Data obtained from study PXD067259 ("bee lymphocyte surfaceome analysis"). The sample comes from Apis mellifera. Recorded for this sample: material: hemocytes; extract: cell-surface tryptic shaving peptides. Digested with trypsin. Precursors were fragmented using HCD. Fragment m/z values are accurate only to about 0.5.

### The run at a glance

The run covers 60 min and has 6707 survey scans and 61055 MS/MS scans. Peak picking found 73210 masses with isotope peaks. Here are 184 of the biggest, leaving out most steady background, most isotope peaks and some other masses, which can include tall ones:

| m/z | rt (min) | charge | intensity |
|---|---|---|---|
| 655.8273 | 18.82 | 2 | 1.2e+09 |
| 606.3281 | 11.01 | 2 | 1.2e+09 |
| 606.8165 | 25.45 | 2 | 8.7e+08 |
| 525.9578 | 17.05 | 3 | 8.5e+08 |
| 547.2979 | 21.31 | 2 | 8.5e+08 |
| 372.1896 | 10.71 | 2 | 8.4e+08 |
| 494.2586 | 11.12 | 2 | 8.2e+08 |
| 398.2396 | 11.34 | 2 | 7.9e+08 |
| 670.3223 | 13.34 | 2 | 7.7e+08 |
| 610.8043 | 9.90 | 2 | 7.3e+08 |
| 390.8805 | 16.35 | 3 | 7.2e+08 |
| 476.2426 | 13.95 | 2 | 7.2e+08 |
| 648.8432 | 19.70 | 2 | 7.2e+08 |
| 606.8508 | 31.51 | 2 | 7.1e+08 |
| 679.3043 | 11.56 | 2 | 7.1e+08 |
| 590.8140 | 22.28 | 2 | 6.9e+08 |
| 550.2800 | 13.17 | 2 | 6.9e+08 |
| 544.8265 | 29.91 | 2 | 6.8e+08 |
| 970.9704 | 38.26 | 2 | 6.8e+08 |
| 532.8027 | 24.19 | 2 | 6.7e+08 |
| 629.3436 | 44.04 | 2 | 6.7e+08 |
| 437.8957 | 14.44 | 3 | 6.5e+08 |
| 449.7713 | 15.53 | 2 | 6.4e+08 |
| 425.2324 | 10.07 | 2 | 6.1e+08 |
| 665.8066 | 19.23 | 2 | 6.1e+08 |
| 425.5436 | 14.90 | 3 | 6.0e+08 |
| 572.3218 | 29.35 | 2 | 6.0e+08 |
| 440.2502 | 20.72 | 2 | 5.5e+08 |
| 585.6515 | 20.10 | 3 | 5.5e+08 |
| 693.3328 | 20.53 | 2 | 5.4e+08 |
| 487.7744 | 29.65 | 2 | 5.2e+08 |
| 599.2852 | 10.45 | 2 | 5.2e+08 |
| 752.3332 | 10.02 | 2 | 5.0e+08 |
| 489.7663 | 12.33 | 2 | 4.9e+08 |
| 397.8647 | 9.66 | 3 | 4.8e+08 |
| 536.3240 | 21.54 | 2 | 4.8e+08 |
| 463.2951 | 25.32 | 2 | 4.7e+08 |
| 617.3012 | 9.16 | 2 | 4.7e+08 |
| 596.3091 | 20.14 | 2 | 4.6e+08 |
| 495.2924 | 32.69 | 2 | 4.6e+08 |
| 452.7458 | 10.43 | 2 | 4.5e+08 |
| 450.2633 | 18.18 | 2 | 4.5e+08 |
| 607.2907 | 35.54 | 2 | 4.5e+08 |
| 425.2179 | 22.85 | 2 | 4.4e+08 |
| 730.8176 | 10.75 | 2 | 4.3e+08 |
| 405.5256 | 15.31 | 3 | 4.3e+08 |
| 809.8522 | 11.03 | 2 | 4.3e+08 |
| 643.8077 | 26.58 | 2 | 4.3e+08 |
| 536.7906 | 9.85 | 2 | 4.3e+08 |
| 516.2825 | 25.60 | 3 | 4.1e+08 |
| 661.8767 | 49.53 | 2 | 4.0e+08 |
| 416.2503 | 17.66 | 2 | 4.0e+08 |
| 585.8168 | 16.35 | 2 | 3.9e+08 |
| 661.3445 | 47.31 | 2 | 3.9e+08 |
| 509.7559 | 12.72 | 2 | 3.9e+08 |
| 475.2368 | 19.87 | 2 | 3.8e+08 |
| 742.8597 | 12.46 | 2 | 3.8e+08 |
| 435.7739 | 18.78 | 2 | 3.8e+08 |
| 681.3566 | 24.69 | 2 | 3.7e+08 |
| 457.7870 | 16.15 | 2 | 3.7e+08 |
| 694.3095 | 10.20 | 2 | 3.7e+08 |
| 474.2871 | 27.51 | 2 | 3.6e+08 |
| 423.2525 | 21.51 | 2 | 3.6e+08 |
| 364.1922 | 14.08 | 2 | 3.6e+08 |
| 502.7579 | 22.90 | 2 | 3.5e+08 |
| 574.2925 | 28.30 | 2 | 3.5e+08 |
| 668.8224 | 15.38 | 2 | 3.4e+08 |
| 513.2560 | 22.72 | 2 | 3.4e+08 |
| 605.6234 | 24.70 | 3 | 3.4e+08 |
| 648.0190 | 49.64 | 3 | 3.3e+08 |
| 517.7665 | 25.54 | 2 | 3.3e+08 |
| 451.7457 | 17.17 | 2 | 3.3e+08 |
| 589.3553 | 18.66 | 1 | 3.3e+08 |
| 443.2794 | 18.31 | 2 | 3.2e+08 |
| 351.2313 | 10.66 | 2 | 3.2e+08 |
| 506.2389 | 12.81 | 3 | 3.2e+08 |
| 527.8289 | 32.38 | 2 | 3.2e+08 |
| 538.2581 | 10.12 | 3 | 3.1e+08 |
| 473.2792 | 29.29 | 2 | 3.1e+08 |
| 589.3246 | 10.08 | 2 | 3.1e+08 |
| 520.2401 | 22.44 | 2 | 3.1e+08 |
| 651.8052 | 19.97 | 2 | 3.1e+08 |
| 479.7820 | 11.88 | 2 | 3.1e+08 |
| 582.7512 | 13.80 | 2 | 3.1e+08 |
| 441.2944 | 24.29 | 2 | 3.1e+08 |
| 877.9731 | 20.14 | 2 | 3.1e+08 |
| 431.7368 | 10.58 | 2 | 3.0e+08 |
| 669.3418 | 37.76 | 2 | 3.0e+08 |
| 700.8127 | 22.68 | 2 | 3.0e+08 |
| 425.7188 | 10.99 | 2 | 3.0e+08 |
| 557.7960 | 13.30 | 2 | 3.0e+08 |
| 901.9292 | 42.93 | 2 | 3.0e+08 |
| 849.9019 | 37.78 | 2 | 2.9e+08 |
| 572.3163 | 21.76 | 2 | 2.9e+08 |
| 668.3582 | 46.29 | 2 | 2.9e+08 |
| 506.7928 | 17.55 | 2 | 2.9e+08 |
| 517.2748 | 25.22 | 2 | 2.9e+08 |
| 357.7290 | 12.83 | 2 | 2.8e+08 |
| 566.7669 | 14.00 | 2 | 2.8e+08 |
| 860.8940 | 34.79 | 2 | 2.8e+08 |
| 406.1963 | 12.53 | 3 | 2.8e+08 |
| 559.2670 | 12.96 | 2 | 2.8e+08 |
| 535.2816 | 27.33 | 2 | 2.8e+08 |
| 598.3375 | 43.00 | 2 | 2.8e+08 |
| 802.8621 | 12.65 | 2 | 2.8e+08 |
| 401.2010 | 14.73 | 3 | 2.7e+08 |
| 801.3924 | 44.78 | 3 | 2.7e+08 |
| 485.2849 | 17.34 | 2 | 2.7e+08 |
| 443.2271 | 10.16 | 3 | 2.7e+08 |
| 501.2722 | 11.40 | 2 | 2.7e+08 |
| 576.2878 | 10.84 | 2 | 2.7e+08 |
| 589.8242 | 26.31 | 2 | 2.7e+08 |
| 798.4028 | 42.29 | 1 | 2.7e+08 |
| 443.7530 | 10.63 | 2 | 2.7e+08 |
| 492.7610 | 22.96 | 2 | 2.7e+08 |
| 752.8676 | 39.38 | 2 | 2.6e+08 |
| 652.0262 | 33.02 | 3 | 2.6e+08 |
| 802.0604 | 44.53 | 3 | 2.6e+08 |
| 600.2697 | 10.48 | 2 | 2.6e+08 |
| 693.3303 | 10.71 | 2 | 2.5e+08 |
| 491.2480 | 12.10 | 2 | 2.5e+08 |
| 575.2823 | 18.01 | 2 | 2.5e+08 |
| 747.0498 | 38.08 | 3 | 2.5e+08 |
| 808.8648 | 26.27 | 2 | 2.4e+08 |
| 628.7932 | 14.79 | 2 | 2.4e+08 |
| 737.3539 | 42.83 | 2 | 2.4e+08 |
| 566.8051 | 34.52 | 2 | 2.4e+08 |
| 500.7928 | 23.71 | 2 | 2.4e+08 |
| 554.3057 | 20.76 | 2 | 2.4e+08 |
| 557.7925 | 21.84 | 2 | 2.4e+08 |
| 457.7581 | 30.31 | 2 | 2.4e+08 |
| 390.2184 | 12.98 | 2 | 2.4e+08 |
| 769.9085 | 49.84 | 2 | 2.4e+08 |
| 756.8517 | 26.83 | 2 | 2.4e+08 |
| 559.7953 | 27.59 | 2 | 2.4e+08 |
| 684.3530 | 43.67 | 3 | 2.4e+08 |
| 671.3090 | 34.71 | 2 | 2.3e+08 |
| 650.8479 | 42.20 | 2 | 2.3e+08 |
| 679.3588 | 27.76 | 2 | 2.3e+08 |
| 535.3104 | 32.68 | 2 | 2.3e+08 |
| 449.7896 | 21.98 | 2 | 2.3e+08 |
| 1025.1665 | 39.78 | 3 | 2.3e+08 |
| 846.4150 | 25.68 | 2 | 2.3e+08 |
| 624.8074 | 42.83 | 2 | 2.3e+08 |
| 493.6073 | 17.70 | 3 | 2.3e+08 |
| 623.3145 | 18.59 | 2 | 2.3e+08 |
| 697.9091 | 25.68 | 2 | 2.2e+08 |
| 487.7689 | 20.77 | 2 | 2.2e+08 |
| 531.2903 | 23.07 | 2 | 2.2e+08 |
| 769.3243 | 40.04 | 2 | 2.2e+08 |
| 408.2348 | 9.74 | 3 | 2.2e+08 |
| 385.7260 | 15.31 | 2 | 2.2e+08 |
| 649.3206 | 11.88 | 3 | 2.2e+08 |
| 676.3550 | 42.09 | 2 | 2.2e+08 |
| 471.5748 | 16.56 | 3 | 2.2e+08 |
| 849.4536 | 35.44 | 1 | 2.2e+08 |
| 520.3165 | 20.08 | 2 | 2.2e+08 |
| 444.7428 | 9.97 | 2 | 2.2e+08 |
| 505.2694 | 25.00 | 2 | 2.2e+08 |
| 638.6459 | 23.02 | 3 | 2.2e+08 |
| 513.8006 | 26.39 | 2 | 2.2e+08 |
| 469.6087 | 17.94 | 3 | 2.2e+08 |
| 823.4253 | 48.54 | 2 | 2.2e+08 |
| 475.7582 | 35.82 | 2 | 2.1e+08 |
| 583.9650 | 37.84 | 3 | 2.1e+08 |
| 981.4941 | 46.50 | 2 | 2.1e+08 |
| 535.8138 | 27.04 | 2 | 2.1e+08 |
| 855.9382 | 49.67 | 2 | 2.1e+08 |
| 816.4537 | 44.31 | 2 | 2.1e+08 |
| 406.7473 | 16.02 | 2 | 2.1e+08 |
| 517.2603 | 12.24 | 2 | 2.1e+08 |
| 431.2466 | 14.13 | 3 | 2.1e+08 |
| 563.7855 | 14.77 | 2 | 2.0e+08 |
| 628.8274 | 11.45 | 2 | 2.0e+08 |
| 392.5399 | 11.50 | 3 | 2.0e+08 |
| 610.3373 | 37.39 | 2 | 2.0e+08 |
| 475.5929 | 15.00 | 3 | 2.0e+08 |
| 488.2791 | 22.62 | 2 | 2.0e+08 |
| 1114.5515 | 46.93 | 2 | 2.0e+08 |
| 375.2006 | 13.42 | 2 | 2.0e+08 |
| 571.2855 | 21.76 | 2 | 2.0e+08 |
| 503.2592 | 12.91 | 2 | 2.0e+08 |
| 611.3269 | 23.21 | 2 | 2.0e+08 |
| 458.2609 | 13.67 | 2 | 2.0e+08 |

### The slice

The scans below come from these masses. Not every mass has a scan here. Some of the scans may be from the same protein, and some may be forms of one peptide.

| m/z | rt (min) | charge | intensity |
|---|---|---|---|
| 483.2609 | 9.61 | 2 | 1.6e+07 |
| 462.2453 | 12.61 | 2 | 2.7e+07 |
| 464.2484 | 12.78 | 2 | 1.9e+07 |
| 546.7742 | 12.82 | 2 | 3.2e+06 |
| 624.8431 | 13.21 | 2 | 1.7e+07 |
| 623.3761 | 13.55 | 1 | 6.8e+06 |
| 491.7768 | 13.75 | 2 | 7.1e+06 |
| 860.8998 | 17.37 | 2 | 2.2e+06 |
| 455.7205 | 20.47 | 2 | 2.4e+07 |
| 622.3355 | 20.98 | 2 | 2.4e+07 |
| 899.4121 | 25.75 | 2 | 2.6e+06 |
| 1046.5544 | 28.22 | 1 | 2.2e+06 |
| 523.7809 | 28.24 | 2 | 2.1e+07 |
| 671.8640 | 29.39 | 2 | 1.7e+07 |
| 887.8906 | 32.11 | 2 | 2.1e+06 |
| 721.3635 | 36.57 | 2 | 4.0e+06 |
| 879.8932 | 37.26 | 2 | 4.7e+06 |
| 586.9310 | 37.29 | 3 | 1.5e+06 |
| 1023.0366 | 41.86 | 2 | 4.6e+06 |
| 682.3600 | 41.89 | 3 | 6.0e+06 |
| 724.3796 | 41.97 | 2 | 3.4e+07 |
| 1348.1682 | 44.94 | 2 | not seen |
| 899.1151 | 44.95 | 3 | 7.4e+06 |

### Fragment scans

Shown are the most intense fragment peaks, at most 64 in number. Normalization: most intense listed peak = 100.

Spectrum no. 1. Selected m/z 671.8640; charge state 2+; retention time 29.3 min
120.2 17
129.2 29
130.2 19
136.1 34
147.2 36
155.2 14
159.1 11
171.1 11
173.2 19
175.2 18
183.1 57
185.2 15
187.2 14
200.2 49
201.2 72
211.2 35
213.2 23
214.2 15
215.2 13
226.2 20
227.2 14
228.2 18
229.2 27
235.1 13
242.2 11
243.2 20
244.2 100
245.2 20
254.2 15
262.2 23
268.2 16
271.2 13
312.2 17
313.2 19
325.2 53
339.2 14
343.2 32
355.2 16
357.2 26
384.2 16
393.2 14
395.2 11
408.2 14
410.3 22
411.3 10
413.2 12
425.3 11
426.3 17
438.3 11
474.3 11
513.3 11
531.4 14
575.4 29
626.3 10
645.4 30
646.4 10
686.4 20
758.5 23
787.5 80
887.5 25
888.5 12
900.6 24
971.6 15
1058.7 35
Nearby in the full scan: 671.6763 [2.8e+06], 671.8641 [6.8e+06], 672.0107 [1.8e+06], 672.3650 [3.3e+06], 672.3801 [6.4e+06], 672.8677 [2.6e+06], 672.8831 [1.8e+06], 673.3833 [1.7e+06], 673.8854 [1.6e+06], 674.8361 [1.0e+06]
Labelled peaks: 129.2 (y1-18), 147.2 (y1), 201.2 (a2), 211.2 (b2-18), 226.2 (y2-18), 229.2 (b2), 244.2 (y2), 325.2 (b3-18), 343.2 (b3), 357.2 (y3), 426.3 (y4-18), 438.3 (b4-18), 513.3 (y5-18), 531.4 (y5), 645.4 (y7), 646.4 (y7 M+1), 758.5 (y8), 887.5 (y9), 888.5 (y9 M+1)
Best candidate: EVNIELGGSSIPK
Certainty: 99%
Protein: Apolipophorins (LOC408961, A0A7M7SQ18)

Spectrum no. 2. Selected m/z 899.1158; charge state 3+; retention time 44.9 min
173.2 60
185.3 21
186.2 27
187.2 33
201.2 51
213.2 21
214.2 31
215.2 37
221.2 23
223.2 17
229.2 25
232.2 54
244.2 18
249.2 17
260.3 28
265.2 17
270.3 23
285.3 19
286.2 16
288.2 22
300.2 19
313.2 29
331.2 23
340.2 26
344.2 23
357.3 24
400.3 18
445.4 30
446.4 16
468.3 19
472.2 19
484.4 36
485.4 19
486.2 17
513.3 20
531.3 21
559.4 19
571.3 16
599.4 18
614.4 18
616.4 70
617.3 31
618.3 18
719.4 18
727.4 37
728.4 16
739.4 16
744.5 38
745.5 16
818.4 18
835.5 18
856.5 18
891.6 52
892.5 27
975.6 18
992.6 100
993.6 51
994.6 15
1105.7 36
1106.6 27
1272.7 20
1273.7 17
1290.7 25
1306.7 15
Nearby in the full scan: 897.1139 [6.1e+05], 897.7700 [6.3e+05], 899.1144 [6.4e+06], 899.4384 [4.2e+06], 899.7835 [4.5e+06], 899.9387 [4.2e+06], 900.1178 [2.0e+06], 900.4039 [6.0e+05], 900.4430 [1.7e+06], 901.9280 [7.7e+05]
Labelled peaks: 173.2 (a2), 201.2 (b2), 223.2 (y4^2), 260.3 (y2), 270.3 (b3-18), 288.2 (b3), 445.4 (y4), 559.4 (y5), 599.4 (y6-17), 616.4 (y6), 617.3 (y6 M+1), 719.4 (b7-17), 727.4 (y7-17), 728.4 (y7-17 M+1), 744.5 (y7), 745.5 (y7 M+1), 818.4 (b8-17), 835.5 (b8), 891.6 (y8), 892.5 (y8 M+1), 975.6 (y9-17), 992.6 (y9), 993.6 (y9 M+1), 1105.7 (y10), 1106.6 (y10 M+1), 1290.7 (y12), 1306.7 (b12)
Best candidate: SLSYNGNVQDLDVNAITFQGNGQLK
Certainty: 99%
Protein: Apolipophorins (LOC408961, A0A7M7SQ18)

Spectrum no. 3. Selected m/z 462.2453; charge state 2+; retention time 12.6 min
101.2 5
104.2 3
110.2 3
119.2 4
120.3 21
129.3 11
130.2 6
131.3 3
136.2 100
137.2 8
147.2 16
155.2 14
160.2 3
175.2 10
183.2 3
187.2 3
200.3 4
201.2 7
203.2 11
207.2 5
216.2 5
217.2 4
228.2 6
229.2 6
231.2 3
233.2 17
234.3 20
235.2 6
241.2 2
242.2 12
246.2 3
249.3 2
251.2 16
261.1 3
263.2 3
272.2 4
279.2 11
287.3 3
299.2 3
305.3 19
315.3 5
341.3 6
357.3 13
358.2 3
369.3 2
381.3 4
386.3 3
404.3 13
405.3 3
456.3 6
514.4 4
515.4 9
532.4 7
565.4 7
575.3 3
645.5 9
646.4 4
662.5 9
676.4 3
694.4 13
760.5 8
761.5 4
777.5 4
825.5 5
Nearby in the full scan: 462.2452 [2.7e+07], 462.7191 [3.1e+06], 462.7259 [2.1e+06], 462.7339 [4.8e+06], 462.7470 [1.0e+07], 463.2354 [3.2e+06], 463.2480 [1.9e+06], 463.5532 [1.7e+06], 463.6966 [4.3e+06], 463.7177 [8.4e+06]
Labelled peaks: 147.2 (y1), 216.2 (y2-18), 234.3 (y2), 251.2 (a2), 261.1 (b2-18), 279.2 (b2), 287.3 (y3-18), 305.3 (y3), 386.3 (y4-18), 404.3 (y4), 405.3 (y4 M+1), 514.4 (y5-18), 515.4 (y5-17), 532.4 (y5), 645.5 (y6), 646.4 (y6 M+1), 662.5 (a6), 760.5 (y7), 761.5 (y7 M+1), 777.5 (b7)
Best candidate: YDIQVASK
Certainty: 99%
Protein: Apolipophorins (LOC408961, A0A7M7SQ18)

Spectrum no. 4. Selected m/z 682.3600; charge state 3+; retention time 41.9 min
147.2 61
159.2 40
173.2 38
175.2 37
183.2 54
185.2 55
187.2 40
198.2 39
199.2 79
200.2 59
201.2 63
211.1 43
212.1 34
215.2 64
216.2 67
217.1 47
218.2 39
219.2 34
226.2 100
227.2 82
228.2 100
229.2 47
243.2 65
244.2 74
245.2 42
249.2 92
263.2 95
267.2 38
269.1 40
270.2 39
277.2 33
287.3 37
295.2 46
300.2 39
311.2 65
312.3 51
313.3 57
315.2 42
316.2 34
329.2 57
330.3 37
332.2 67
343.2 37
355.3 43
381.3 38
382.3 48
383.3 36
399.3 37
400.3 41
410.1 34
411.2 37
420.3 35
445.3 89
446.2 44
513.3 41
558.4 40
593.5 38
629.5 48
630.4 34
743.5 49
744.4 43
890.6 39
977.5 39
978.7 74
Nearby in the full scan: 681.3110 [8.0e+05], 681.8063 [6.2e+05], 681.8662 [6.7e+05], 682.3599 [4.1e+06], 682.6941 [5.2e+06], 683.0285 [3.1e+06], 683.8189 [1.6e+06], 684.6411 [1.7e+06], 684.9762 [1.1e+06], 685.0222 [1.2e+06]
Labelled peaks: 147.2 (y1), 218.2 (y2), 228.2 (b2), 329.2 (b3), 332.2 (y3), 400.3 (b4), 445.3 (y4), 513.3 (b5), 558.4 (y5), 629.5 (y6), 743.5 (y7), 890.6 (y8), 977.5 (y9)
Best candidate: INTALESNPQSFNALLNAK
Certainty: 99%
Protein: Apolipophorins (LOC408961, A0A7M7SQ18)

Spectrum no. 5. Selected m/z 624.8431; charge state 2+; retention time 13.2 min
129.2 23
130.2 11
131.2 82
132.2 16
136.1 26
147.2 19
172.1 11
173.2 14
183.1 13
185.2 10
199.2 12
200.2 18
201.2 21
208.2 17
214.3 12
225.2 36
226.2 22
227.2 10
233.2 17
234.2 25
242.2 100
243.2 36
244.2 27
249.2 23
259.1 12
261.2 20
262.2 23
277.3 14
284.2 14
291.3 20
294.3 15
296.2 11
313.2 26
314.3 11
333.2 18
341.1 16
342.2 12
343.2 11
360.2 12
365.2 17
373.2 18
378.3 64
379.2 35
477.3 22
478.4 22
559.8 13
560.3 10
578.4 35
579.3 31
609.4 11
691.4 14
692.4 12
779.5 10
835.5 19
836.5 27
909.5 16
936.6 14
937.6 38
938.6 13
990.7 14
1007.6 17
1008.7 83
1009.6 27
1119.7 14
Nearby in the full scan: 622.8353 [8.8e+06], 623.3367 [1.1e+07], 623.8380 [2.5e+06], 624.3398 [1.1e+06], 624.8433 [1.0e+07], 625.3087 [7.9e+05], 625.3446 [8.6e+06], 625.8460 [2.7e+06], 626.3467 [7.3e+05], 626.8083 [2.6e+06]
Labelled peaks: 129.2 (y1-18), 147.2 (y1), 214.3 (a2), 225.2 (b2-17), 234.2 (y2), 242.2 (b2), 291.3 (y3), 296.2 (b3-17), 313.2 (b3), 378.3 (y4), 477.3 (y5), 560.3 (y6-18), 578.4 (y6), 691.4 (y7), 835.5 (y9), 936.6 (y10), 1007.6 (y11)
Best candidate: IQATGSLTVSGSK
Certainty: 99%
Protein: Apolipophorins (LOC408961, A0A7M7SQ18)

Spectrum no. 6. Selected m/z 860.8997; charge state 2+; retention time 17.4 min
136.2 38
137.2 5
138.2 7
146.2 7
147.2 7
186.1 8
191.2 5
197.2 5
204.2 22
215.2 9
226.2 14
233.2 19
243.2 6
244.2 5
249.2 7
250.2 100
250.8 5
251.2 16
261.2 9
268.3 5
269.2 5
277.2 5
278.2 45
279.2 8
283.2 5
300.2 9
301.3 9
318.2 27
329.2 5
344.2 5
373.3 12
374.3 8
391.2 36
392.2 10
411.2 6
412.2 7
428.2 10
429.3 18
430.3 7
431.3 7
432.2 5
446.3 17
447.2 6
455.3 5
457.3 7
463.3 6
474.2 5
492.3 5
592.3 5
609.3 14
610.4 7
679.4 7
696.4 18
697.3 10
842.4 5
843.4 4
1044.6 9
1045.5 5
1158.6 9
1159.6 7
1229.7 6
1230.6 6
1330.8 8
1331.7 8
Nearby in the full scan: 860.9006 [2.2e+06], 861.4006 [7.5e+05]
Labelled peaks: 136.2 (immonium Y), 147.2 (y1), 186.1 (y2-18), 204.2 (y2), 250.2 (a2), 261.2 (b2-17), 278.2 (b2), 300.2 (y3-18), 318.2 (y3), 373.3 (b3-18), 391.2 (b3), 392.2 (b3 M+1), 428.2 (y4-18), 429.3 (y4-17), 446.3 (y4), 447.2 (y4 M+1), 474.2 (b4-18), 492.3 (b4), 592.3 (y5-17), 609.3 (y5), 610.4 (y5 M+1), 679.4 (y6-17), 696.4 (y6), 697.3 (y6 M+1), 842.4 (y7-17), 1044.6 (y9), 1045.5 (y9 M+1), 1158.6 (y10), 1159.6 (y10 M+1), 1229.7 (y11), 1330.8 (y12), 1331.7 (y12 M+1)
Best candidate: NYLTANGQYSYQNGK
Certainty: 99%
Protein: Apolipophorins (LOC408961, A0A7M7SQ18)

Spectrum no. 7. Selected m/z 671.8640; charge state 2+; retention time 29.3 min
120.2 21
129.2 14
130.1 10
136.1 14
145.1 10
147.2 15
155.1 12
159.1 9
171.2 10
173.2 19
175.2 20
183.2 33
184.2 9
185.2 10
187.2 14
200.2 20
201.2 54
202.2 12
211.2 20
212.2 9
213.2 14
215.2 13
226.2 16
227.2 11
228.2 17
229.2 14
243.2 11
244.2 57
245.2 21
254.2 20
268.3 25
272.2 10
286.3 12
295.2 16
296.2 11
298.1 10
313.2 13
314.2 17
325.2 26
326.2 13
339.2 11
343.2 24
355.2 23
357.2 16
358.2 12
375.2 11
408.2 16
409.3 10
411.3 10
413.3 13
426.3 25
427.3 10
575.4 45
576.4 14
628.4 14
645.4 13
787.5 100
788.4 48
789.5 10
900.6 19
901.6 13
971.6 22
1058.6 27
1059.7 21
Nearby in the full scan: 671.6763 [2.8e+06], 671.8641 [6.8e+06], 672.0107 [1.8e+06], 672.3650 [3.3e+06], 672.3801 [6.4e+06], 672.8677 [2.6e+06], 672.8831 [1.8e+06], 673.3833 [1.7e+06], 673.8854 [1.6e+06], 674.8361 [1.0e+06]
Same precursor as scan 1 and at about the same time. Recurring here: scan 1's b3, y1, y2, y3 and y7.
Labelled peaks: 129.2 (y1-18), 147.2 (y1), 201.2 (a2), 211.2 (b2-18), 226.2 (y2-18), 244.2 (y2), 325.2 (b3-18), 339.2 (y3-18), 343.2 (b3), 357.2 (y3), 426.3 (y4-18), 427.3 (y4-18 M+1), 628.4 (y7-17), 645.4 (y7)
Best candidate: EVNIELGGSSIPK
Certainty: 99%
Protein: Apolipophorins (LOC408961, A0A7M7SQ18)

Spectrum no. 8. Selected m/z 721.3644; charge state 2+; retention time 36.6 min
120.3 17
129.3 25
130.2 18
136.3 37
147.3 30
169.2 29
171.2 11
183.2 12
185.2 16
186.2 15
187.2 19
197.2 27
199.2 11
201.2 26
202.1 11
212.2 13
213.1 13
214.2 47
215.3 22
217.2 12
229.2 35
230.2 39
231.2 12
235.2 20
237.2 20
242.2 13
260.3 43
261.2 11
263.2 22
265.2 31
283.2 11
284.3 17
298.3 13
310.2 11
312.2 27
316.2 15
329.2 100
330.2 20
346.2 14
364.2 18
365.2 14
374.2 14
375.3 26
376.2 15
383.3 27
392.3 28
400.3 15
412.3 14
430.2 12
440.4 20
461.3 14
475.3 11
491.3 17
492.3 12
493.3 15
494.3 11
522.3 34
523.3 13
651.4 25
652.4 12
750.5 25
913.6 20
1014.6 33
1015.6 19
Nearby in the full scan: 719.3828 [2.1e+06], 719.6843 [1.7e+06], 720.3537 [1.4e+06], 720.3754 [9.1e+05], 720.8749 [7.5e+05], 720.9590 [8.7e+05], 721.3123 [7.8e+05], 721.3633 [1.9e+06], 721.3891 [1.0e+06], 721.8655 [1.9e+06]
Labelled peaks: 120.3 (immonium F), 129.3 (y1-18), 136.3 (immonium Y), 147.3 (y1), 197.2 (b2-17), 214.2 (b2), 242.2 (y2-18), 260.3 (y2), 312.2 (b3-17), 329.2 (b3), 375.3 (y3), 400.3 (a4), 522.3 (y4), 523.3 (y4 M+1), 651.4 (y5), 652.4 (y5 M+1), 750.5 (y6), 913.6 (y7), 1014.6 (y8), 1015.6 (y8 M+1)
Best candidate: VNDVTYVEFDLK
Certainty: 99%
Protein: Apolipophorins (LOC408961, A0A7M7SQ18)

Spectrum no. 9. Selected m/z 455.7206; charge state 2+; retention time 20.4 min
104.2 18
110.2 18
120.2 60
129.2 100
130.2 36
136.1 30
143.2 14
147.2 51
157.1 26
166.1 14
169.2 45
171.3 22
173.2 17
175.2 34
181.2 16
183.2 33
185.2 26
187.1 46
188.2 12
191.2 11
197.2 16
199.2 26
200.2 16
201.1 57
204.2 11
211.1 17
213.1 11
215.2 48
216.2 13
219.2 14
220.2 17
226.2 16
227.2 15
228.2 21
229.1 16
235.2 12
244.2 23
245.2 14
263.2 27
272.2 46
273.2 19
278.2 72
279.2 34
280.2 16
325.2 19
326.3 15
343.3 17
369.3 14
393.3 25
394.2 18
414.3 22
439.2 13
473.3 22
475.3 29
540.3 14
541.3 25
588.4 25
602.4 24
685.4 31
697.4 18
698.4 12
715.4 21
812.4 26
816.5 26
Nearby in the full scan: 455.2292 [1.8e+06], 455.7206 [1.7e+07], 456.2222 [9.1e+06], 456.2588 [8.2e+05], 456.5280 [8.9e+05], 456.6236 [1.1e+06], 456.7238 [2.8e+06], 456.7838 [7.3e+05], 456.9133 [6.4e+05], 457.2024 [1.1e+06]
Labelled peaks: 104.2 (immonium M), 120.2 (immonium F), 129.2 (y1-18), 147.2 (y1), 187.1 (a2), 197.2 (b2-18), 215.2 (b2), 244.2 (a3), 272.2 (b3), 278.2 (y2), 393.3 (y3), 540.3 (y4)
Best candidate: VDGVFDMK
Certainty: 99%
Protein: Apolipophorins (LOC408961, A0A7M7SQ18)

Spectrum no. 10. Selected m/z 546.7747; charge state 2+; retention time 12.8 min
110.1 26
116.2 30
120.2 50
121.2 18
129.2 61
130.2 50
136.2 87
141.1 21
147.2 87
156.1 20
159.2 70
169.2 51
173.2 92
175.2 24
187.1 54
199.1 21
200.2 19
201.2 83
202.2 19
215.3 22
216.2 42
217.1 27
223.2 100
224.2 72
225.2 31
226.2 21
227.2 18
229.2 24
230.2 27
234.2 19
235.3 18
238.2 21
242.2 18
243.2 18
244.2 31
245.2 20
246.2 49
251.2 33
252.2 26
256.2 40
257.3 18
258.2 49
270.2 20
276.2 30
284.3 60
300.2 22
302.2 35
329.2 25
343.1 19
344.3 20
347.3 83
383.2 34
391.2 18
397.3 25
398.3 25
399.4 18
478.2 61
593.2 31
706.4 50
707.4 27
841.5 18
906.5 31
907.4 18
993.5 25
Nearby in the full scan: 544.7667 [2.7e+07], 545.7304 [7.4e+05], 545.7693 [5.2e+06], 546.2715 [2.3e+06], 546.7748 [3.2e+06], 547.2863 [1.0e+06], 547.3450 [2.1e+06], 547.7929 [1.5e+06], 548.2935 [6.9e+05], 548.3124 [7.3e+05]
Labelled peaks: 147.2 (y1), 159.2 (a2), 169.2 (b2-18), 187.1 (b2), 246.2 (a3), 256.2 (b3-18), 276.2 (y2), 391.2 (y3), 478.2 (y4), 593.2 (y5), 706.4 (y6), 707.4 (y6 M+1), 906.5 (y8), 907.4 (y8 M+1), 993.5 (y9)
Best candidate: VSSLLDSDEK
Certainty: 99%
Protein: Apolipophorins (LOC408961, A0A7M7SQ18)

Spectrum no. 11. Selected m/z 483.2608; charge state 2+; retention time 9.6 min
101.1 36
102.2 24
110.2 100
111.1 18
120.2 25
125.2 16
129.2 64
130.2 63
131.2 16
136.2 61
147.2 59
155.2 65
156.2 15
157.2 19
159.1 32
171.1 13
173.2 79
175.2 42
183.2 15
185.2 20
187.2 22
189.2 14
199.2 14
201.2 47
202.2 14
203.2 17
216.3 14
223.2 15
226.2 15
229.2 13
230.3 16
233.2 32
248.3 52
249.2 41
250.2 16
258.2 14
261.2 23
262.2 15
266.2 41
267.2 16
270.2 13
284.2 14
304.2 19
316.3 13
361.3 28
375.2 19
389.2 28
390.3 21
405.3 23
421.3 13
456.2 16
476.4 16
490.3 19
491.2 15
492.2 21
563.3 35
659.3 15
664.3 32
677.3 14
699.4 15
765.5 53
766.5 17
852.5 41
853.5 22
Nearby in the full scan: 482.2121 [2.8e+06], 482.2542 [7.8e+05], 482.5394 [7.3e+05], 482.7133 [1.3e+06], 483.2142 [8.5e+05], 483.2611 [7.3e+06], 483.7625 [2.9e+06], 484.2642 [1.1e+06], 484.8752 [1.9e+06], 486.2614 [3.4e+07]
Labelled peaks: 129.2 (y1-18), 147.2 (y1), 173.2 (a2), 183.2 (b2-18), 201.2 (b2), 230.3 (y2-18), 248.3 (y2), 284.2 (b3-18), 361.3 (y3), 476.4 (y4), 490.3 (b5), 563.3 (y5), 664.3 (y6), 765.5 (y7), 766.5 (y7 M+1), 852.5 (y8), 853.5 (y8 M+1)
Best candidate: LSTTSDITK
Certainty: 99%
Protein: Apolipophorins (LOC408961, A0A7M7SQ18)

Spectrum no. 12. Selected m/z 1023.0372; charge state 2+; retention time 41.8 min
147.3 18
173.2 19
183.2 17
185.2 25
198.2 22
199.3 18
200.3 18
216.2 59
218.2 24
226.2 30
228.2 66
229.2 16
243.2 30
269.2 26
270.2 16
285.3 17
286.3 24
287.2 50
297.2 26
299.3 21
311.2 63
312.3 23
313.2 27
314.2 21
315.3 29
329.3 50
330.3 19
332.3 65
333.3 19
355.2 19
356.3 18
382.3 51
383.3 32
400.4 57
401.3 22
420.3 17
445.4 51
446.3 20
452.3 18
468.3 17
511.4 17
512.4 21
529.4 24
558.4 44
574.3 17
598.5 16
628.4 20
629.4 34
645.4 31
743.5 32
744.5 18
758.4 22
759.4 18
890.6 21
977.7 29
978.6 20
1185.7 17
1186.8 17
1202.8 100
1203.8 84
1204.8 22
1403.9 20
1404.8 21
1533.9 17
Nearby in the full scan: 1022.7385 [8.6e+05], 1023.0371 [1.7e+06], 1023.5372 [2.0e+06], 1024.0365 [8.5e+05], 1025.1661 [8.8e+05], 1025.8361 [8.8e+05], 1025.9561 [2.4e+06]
The same neutral mass as scan 4, in a different charge state and at about the same time. The peaks in common include scan 4's y2, y3, y4, y5, y6, y7, y8 and y9.
Labelled peaks: 147.3 (y1), 200.3 (a2 or y2-18), 218.2 (y2), 228.2 (b2), 311.2 (b3-18), 315.3 (y3-17), 329.3 (b3), 332.3 (y3), 382.3 (b4-18), 400.4 (b4), 401.3 (b4 M+1), 445.4 (y4), 446.3 (y4 M+1), 558.4 (y5), 629.4 (y6), 743.5 (y7), 744.5 (y7 M+1), 890.6 (y8), 977.7 (y9), 978.6 (y9 M+1), 1185.7 (y11-17), 1202.8 (y11), 1203.8 (y11 M+1), 1403.9 (y13), 1404.8 (y13 M+1)
Best candidate: INTALESNPQSFNALLNAK
Certainty: 98%
Protein: Apolipophorins (LOC408961, A0A7M7SQ18)

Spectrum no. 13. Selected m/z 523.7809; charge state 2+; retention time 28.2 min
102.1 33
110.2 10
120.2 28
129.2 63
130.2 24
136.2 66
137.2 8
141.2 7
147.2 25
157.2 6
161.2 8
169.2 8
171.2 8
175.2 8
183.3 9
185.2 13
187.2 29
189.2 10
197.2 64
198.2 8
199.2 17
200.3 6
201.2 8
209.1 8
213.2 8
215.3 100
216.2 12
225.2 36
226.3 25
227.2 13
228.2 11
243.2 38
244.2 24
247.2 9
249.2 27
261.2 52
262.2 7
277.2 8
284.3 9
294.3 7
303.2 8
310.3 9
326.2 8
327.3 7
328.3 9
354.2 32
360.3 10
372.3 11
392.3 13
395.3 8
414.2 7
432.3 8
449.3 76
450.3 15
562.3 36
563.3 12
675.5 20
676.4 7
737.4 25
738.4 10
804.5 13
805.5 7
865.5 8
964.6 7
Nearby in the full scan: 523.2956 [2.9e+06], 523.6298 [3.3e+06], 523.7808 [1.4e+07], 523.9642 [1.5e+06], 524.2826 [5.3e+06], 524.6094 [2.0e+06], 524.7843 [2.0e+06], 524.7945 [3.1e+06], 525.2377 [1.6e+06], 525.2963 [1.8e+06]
Labelled peaks: 102.1 (a1), 129.2 (y1-18), 147.2 (y1), 215.3 (a2), 225.2 (b2-18 or y4^2), 243.2 (b2), 261.2 (y2), 354.2 (b3-18), 372.3 (b3), 392.3 (y3), 432.3 (y4-17), 449.3 (y4), 450.3 (y4 M+1), 562.3 (y5), 563.3 (y5 M+1), 675.5 (y6), 676.4 (y6 M+1), 804.5 (y7), 805.5 (y7 M+1)
Best candidate: ELELIGMNK
Certainty: 98%
Protein: Apolipophorins (LOC408961, A0A7M7SQ18)

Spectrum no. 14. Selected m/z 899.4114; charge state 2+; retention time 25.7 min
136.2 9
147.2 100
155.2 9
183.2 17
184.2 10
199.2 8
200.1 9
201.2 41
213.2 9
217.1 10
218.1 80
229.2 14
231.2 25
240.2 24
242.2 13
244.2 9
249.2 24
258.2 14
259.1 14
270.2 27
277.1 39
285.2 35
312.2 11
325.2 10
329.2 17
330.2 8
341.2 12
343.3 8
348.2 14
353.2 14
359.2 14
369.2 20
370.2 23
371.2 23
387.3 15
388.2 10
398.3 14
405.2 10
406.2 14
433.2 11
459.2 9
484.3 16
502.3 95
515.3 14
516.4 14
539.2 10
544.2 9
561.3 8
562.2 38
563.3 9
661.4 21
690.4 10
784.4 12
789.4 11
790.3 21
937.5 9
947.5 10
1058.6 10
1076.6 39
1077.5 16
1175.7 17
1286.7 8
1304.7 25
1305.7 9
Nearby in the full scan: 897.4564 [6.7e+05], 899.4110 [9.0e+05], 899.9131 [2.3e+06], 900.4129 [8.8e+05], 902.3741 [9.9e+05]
Labelled peaks: 136.2 (immonium Y), 147.2 (y1), 200.1 (y2-18), 201.2 (y2-17), 218.1 (y2), 240.2 (b3-18), 258.2 (b3), 329.2 (y3-18), 359.2 (a4), 369.2 (b4-18), 387.3 (b4), 515.3 (b5), 784.4 (b8), 947.5 (b9), 1058.6 (b10-18), 1076.6 (b10), 1077.5 (b10 M+1), 1175.7 (b11), 1286.7 (b12-18), 1304.7 (b12), 1305.7 (b12 M+1)
Best candidate: VGTEKPGDYEVEFEAQ
Certainty: 99%
Protein: Apolipophorins (LOC408961, A0A7M7SQ18)

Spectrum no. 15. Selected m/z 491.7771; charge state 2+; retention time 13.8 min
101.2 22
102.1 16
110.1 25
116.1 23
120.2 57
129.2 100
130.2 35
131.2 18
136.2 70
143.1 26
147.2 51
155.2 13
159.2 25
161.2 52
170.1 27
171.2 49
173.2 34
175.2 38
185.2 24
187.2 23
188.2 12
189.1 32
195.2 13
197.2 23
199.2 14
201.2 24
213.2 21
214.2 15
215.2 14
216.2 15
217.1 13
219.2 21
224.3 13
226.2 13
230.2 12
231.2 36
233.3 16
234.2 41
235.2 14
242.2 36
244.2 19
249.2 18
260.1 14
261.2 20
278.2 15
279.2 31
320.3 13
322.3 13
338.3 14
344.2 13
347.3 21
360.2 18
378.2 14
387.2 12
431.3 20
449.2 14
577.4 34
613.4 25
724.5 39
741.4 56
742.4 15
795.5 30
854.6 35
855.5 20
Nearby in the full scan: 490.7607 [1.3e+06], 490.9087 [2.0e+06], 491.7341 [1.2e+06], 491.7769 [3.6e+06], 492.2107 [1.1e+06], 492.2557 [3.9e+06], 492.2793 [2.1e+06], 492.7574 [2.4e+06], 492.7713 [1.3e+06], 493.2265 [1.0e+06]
Labelled peaks: 101.2 (a1), 120.2 (immonium F), 136.2 (immonium Y), 175.2 (y1), 224.3 (b2-18), 242.2 (b2), 320.3 (y2-18), 338.3 (y2), 613.4 (y4), 741.4 (y5), 742.4 (y5 M+1), 854.6 (y6), 855.5 (y6 M+1)
Best candidate: KLQFQYR
Certainty: 85%
Alternative assignments: none of these [15%]
Protein: Apolipophorins (LOC408961, A0A7M7SQ18)

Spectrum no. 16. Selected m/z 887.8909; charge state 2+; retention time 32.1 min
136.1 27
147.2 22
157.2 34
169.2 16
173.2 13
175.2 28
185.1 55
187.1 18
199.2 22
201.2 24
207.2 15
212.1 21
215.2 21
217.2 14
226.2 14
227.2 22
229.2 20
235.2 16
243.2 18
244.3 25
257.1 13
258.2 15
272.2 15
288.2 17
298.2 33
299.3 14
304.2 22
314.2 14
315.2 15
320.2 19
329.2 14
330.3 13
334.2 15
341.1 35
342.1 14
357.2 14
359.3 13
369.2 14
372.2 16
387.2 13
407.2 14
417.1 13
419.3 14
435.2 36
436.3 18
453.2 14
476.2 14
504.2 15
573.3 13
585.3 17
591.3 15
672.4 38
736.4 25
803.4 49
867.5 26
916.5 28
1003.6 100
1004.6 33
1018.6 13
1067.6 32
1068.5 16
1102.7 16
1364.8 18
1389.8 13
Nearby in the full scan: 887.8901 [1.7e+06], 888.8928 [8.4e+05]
Labelled peaks: 147.2 (a2), 157.2 (y1-18 or b2-18), 175.2 (b2 or y1), 304.2 (b3-18 or y2-18), 419.3 (y3-17), 436.3 (y3), 476.2 (b5-18), 591.3 (b6-18), 736.4 (y6), 867.5 (y7), 1067.6 (y9), 1068.5 (y9 M+1)
Best candidate: SSFGDDVSLMSNVNM(+15.99)R
Certainty: 85%
Alternative assignments: none of these [15%]
Protein: Apolipophorins (LOC408961, A0A7M7SQ18)

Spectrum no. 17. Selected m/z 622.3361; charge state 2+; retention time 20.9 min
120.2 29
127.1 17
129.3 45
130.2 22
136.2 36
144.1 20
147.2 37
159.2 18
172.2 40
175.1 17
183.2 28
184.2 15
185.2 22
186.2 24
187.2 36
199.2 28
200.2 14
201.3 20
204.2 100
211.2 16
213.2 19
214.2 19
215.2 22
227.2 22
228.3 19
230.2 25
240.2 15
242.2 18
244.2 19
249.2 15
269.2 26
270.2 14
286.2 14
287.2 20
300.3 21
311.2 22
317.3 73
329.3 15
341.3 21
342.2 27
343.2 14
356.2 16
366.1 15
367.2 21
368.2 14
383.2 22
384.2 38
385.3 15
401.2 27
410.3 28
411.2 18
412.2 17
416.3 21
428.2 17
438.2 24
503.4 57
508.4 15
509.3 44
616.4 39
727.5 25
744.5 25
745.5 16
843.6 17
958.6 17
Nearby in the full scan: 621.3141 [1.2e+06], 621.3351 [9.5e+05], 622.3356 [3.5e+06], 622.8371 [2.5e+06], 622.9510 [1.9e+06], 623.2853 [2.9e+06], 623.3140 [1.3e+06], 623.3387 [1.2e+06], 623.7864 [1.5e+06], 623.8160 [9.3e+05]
Labelled peaks: 144.1 (a2), 147.2 (y1), 172.2 (b2), 186.2 (y2-18), 204.2 (y2), 269.2 (b3-17), 286.2 (b3), 317.3 (y3), 383.2 (b4-18), 384.2 (b4-17), 401.2 (b4), 416.3 (y4), 503.4 (y5), 616.4 (y6), 727.5 (y7-17), 744.5 (y7), 745.5 (y7 M+1), 843.6 (y8), 958.6 (y9)
Best candidate: NGNDVQISVIGK
Certainty: 99%
Protein: Apolipophorins (LOC408961, A0A7M7SQ18)

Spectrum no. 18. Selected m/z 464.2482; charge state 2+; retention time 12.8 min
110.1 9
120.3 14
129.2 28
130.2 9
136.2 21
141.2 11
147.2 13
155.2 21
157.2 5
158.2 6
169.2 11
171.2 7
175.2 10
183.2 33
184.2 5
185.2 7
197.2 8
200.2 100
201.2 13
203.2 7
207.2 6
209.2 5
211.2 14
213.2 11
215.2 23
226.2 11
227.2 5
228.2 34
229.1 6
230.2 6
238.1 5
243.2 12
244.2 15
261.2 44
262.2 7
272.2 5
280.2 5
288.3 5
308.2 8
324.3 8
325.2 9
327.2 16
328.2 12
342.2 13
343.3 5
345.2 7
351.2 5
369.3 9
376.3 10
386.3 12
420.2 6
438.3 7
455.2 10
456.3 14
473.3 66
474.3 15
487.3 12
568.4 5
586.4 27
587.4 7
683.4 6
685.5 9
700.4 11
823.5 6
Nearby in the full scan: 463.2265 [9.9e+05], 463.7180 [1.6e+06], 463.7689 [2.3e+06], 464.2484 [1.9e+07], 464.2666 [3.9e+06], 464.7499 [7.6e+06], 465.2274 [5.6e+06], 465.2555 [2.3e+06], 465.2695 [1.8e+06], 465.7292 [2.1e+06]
Labelled peaks: 129.2 (y1-18), 147.2 (y1), 200.2 (a2), 211.2 (b2-17), 228.2 (b2), 243.2 (y2-18), 244.2 (y2-17), 261.2 (y2), 324.3 (b3-18), 325.2 (b3-17), 342.2 (b3), 376.3 (y3), 438.3 (b4-17), 473.3 (y4), 474.3 (y4 M+1), 568.4 (y5-18), 586.4 (y5), 587.4 (y5 M+1), 683.4 (y6-17), 700.4 (y6)
Best candidate: NLNLPDNK
Certainty: 99%
Protein: Apolipophorins (LOC408961, A0A7M7SQ18)

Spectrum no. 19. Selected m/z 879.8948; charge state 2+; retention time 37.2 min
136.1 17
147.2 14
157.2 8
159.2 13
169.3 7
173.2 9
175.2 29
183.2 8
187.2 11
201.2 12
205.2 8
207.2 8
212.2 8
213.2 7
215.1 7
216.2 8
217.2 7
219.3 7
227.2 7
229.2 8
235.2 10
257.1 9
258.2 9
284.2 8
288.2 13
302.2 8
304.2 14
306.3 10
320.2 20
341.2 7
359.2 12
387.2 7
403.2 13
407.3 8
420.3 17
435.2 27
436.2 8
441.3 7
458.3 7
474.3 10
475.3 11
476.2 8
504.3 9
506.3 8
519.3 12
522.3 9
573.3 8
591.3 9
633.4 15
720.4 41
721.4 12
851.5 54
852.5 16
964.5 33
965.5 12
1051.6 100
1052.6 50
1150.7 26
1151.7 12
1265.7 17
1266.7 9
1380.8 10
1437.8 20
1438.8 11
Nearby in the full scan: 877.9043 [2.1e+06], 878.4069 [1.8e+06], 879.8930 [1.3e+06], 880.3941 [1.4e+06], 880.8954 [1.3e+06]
Relative to scan 16, the neutral mass is about 15.99 Da lighter. Shifted by that mass: scan 16's y3 to 420.3, y6 to 720.4, y7 to 851.5, y9 to 1051.6.
Labelled peaks: 147.2 (a2), 157.2 (y1-18 or b2-18), 175.2 (y1 or b2), 288.2 (y2-18), 304.2 (b3-18), 306.3 (y2), 403.2 (y3-17), 420.3 (y3), 519.3 (y4), 591.3 (b6-18), 633.4 (y5), 720.4 (y6), 721.4 (y6 M+1), 851.5 (y7), 852.5 (y7 M+1), 964.5 (y8), 965.5 (y8 M+1), 1051.6 (y9), 1052.6 (y9 M+1), 1150.7 (y10), 1151.7 (y10 M+1), 1265.7 (y11), 1266.7 (y11 M+1), 1380.8 (y12), 1437.8 (y13), 1438.8 (y13 M+1)
Best candidate: SSFGDDVSLMSNVNMR
Certainty: 99%
Protein: Apolipophorins (LOC408961, A0A7M7SQ18)

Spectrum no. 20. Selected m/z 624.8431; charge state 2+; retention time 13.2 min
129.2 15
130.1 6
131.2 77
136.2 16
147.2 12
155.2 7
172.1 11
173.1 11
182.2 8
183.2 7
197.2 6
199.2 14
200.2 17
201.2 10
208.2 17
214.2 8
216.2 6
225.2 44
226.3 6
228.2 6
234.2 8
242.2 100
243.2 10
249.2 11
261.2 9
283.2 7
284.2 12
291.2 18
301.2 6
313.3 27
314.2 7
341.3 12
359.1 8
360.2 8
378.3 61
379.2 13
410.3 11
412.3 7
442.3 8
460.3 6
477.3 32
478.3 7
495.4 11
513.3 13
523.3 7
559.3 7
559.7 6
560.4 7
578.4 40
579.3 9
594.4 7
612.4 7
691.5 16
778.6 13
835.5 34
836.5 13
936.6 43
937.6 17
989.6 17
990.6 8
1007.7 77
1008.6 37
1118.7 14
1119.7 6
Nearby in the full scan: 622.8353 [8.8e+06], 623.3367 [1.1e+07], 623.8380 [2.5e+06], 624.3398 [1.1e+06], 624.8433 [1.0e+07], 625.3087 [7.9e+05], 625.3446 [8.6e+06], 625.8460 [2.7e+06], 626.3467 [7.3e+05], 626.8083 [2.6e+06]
The same precursor as scan 5 and at about the same time. Recurring here: that scan's y3, y4, y5, y6, y7, y9, y10 and y11.
Labelled peaks: 129.2 (y1-18), 147.2 (y1), 214.2 (a2), 216.2 (y2-18), 225.2 (b2-17), 234.2 (y2), 242.2 (b2), 291.2 (y3), 313.3 (b3), 378.3 (y4), 379.2 (y4 M+1), 460.3 (y5-17), 477.3 (y5), 478.3 (y5 M+1), 495.4 (y11-18^2), 578.4 (y6), 579.3 (y6 M+1), 691.5 (y7), 778.6 (y8), 835.5 (y9), 836.5 (y9 M+1), 936.6 (y10), 937.6 (y10 M+1), 989.6 (y11-18), 1007.7 (y11), 1008.6 (y11 M+1), 1118.7 (y12-17), 1119.7 (y12-17 M+1)
Best candidate: IQATGSLTVSGSK
Certainty: 99%
Protein: Apolipophorins (LOC408961, A0A7M7SQ18)

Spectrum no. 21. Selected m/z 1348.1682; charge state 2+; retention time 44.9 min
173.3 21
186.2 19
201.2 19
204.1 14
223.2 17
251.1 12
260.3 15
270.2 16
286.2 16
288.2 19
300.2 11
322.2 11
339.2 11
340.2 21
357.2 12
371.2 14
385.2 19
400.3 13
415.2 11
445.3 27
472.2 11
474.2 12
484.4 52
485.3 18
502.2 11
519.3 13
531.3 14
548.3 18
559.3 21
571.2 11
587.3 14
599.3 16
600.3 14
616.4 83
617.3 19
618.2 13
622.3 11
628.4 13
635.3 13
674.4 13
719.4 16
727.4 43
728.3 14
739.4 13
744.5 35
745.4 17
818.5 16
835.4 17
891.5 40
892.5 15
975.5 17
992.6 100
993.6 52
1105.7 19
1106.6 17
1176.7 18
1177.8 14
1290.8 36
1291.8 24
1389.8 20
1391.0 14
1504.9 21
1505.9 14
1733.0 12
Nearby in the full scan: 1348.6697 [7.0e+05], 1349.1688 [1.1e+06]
Same neutral mass as scan 2, in a different charge state and at about the same time. Recurring here: scan 2's y4, y5, y6, y7, y8, y9, y10 and y12.
Labelled peaks: 173.3 (a2), 201.2 (b2), 260.3 (y2 or a3), 270.2 (b3-18), 288.2 (b3), 371.2 (y3-17), 445.3 (y4), 548.3 (b5-17), 559.3 (y5), 599.3 (y6-17), 616.4 (y6), 617.3 (y6 M+1), 622.3 (b6), 719.4 (b7-17), 727.4 (y7-17), 728.3 (y7-17 M+1), 744.5 (y7), 745.4 (y7 M+1), 818.5 (b8-17), 835.4 (b8), 891.5 (y8), 892.5 (y8 M+1), 975.5 (y9-17), 992.6 (y9), 993.6 (y9 M+1), 1105.7 (y10), 1106.6 (y10 M+1), 1176.7 (y11), 1177.8 (y11 M+1), 1290.8 (y12), 1291.8 (y12 M+1), 1389.8 (y13), 1391.0 (y13 M+1), 1504.9 (y14), 1505.9 (y14 M+1), 1733.0 (y16)
Best candidate: SLSYNGNVQDLDVNAITFQGNGQLK
Certainty: 99%
Protein: Apolipophorins (LOC408961, A0A7M7SQ18)

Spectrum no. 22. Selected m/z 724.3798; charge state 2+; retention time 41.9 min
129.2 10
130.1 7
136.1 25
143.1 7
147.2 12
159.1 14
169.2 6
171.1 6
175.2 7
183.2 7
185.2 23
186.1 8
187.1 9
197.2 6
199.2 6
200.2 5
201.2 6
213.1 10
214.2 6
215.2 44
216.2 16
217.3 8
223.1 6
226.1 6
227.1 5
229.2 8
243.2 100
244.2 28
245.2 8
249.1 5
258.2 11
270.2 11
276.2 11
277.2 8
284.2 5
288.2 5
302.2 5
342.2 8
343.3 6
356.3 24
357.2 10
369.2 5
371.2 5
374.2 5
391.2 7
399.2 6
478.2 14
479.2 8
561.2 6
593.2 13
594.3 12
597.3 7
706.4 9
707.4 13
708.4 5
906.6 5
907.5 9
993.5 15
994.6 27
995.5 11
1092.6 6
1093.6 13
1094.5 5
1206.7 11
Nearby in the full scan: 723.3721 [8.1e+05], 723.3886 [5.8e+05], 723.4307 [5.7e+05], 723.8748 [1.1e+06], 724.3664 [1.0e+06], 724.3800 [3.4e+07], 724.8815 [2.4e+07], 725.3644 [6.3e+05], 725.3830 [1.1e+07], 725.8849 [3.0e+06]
Compared with scan 10, this peptide measures about 355.21 Da heavier. The peaks in common include that scan's y1, y2, y3, y4, y5, y6, y8 and y9.
Labelled peaks: 129.2 (y1-18), 147.2 (y1), 215.2 (a2), 226.1 (b2-17), 243.2 (b2), 258.2 (y2-18), 276.2 (y2), 356.3 (b3), 374.2 (y3-17), 391.2 (y3), 478.2 (y4), 593.2 (y5), 706.4 (y6), 906.6 (y8), 993.5 (y9), 1092.6 (y10)
Best candidate: LELVSSLLDSDEK
Certainty: 99%
Protein: Apolipophorins (LOC408961, A0A7M7SQ18)

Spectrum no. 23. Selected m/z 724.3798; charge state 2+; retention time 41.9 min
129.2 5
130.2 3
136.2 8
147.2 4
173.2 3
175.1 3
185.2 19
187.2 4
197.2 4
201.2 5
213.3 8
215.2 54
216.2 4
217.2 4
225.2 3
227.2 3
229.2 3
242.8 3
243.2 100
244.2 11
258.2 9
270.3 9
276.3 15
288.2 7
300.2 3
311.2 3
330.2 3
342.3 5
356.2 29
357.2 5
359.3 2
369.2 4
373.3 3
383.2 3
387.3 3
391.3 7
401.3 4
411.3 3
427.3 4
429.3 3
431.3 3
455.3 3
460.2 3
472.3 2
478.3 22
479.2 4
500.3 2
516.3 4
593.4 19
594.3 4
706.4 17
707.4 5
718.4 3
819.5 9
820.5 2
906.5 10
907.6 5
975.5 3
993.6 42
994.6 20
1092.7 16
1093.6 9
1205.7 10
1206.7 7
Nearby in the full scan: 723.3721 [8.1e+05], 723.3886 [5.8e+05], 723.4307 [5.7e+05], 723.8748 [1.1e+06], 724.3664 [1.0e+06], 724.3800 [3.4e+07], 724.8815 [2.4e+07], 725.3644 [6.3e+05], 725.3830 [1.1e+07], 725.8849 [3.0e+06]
Same precursor as scan 22 and at about the same time. Recurring here: scan 22's y2, y3, y4, y5, y6, y8, y9 and y10.
Labelled peaks: 129.2 (y1-18), 147.2 (y1), 215.2 (a2), 225.2 (b2-18), 243.2 (b2), 258.2 (y2-18), 276.3 (y2), 356.2 (b3), 357.2 (b3 M+1), 373.3 (y3-18), 391.3 (y3), 427.3 (a4), 455.3 (b4), 460.2 (y4-18), 478.3 (y4), 479.2 (y4 M+1), 593.4 (y5), 594.3 (y5 M+1), 706.4 (y6), 707.4 (y6 M+1), 819.5 (y7), 820.5 (y7 M+1), 906.5 (y8), 907.6 (y8 M+1), 975.5 (y9-18), 993.6 (y9), 994.6 (y9 M+1), 1092.7 (y10), 1093.6 (y10 M+1), 1205.7 (y11), 1206.7 (y11 M+1)
Best candidate: LELVSSLLDSDEK
Certainty: 99%
Protein: Apolipophorins (LOC408961, A0A7M7SQ18)

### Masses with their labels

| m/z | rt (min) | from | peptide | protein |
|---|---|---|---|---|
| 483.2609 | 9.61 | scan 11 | LSTTSDITK | Apolipophorins (A0A7M7SQ18) |
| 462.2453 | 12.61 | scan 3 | YDIQVASK | Apolipophorins (A0A7M7SQ18) |
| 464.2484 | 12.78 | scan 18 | NLNLPDNK | Apolipophorins (A0A7M7SQ18) |
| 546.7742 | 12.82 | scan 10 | VSSLLDSDEK | Apolipophorins (A0A7M7SQ18) |
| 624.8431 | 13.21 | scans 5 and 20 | IQATGSLTVSGSK | Apolipophorins (A0A7M7SQ18) |
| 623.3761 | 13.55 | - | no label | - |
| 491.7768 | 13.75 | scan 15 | KLQFQYR | Apolipophorins (A0A7M7SQ18) |
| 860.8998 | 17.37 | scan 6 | NYLTANGQYSYQNGK | Apolipophorins (A0A7M7SQ18) |
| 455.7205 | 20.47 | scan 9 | VDGVFDMK | Apolipophorins (A0A7M7SQ18) |
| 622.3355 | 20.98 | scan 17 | NGNDVQISVIGK | Apolipophorins (A0A7M7SQ18) |
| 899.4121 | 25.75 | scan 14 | VGTEKPGDYEVEFEAQ | Apolipophorins (A0A7M7SQ18) |
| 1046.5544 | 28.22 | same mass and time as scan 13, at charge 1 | ELELIGMNK | Apolipophorins (A0A7M7SQ18) |
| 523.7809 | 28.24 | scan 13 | ELELIGMNK | Apolipophorins (A0A7M7SQ18) |
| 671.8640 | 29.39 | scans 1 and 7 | EVNIELGGSSIPK | Apolipophorins (A0A7M7SQ18) |
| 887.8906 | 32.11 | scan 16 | SSFGDDVSLMSNVNM(+15.99)R | Apolipophorins (A0A7M7SQ18) |
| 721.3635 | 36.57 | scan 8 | VNDVTYVEFDLK | Apolipophorins (A0A7M7SQ18) |
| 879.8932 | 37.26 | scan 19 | SSFGDDVSLMSNVNMR | Apolipophorins (A0A7M7SQ18) |
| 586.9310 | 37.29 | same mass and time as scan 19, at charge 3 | SSFGDDVSLMSNVNMR | Apolipophorins (A0A7M7SQ18) |
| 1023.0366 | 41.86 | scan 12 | INTALESNPQSFNALLNAK | Apolipophorins (A0A7M7SQ18) |
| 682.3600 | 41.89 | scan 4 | INTALESNPQSFNALLNAK | Apolipophorins (A0A7M7SQ18) |
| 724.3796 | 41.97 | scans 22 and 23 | LELVSSLLDSDEK | Apolipophorins (A0A7M7SQ18) |
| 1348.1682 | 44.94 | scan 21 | SLSYNGNVQDLDVNAITFQGNGQLK | Apolipophorins (A0A7M7SQ18) |
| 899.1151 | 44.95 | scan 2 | SLSYNGNVQDLDVNAITFQGNGQLK | Apolipophorins (A0A7M7SQ18) |

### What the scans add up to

- Scans 1, 2, 3, 4, 5, 6, 7, 8, 9, 10, 11, 12, 13, 14, 15, 16, 17, 18, 19, 20, 21, 22 and 23: 17 peptides of Apolipophorins (LOC408961, A0A7M7SQ18). These scans cover residues 1299-1314, 1381-1411, 1428-1442, 1458-1470, 1491-1499, 1561-1568, 1581-1605, 1610-1629, 1633-1652, 1666-1681, 1692-1699, 1710-1722 and 1746-1754 of its 3382 residues.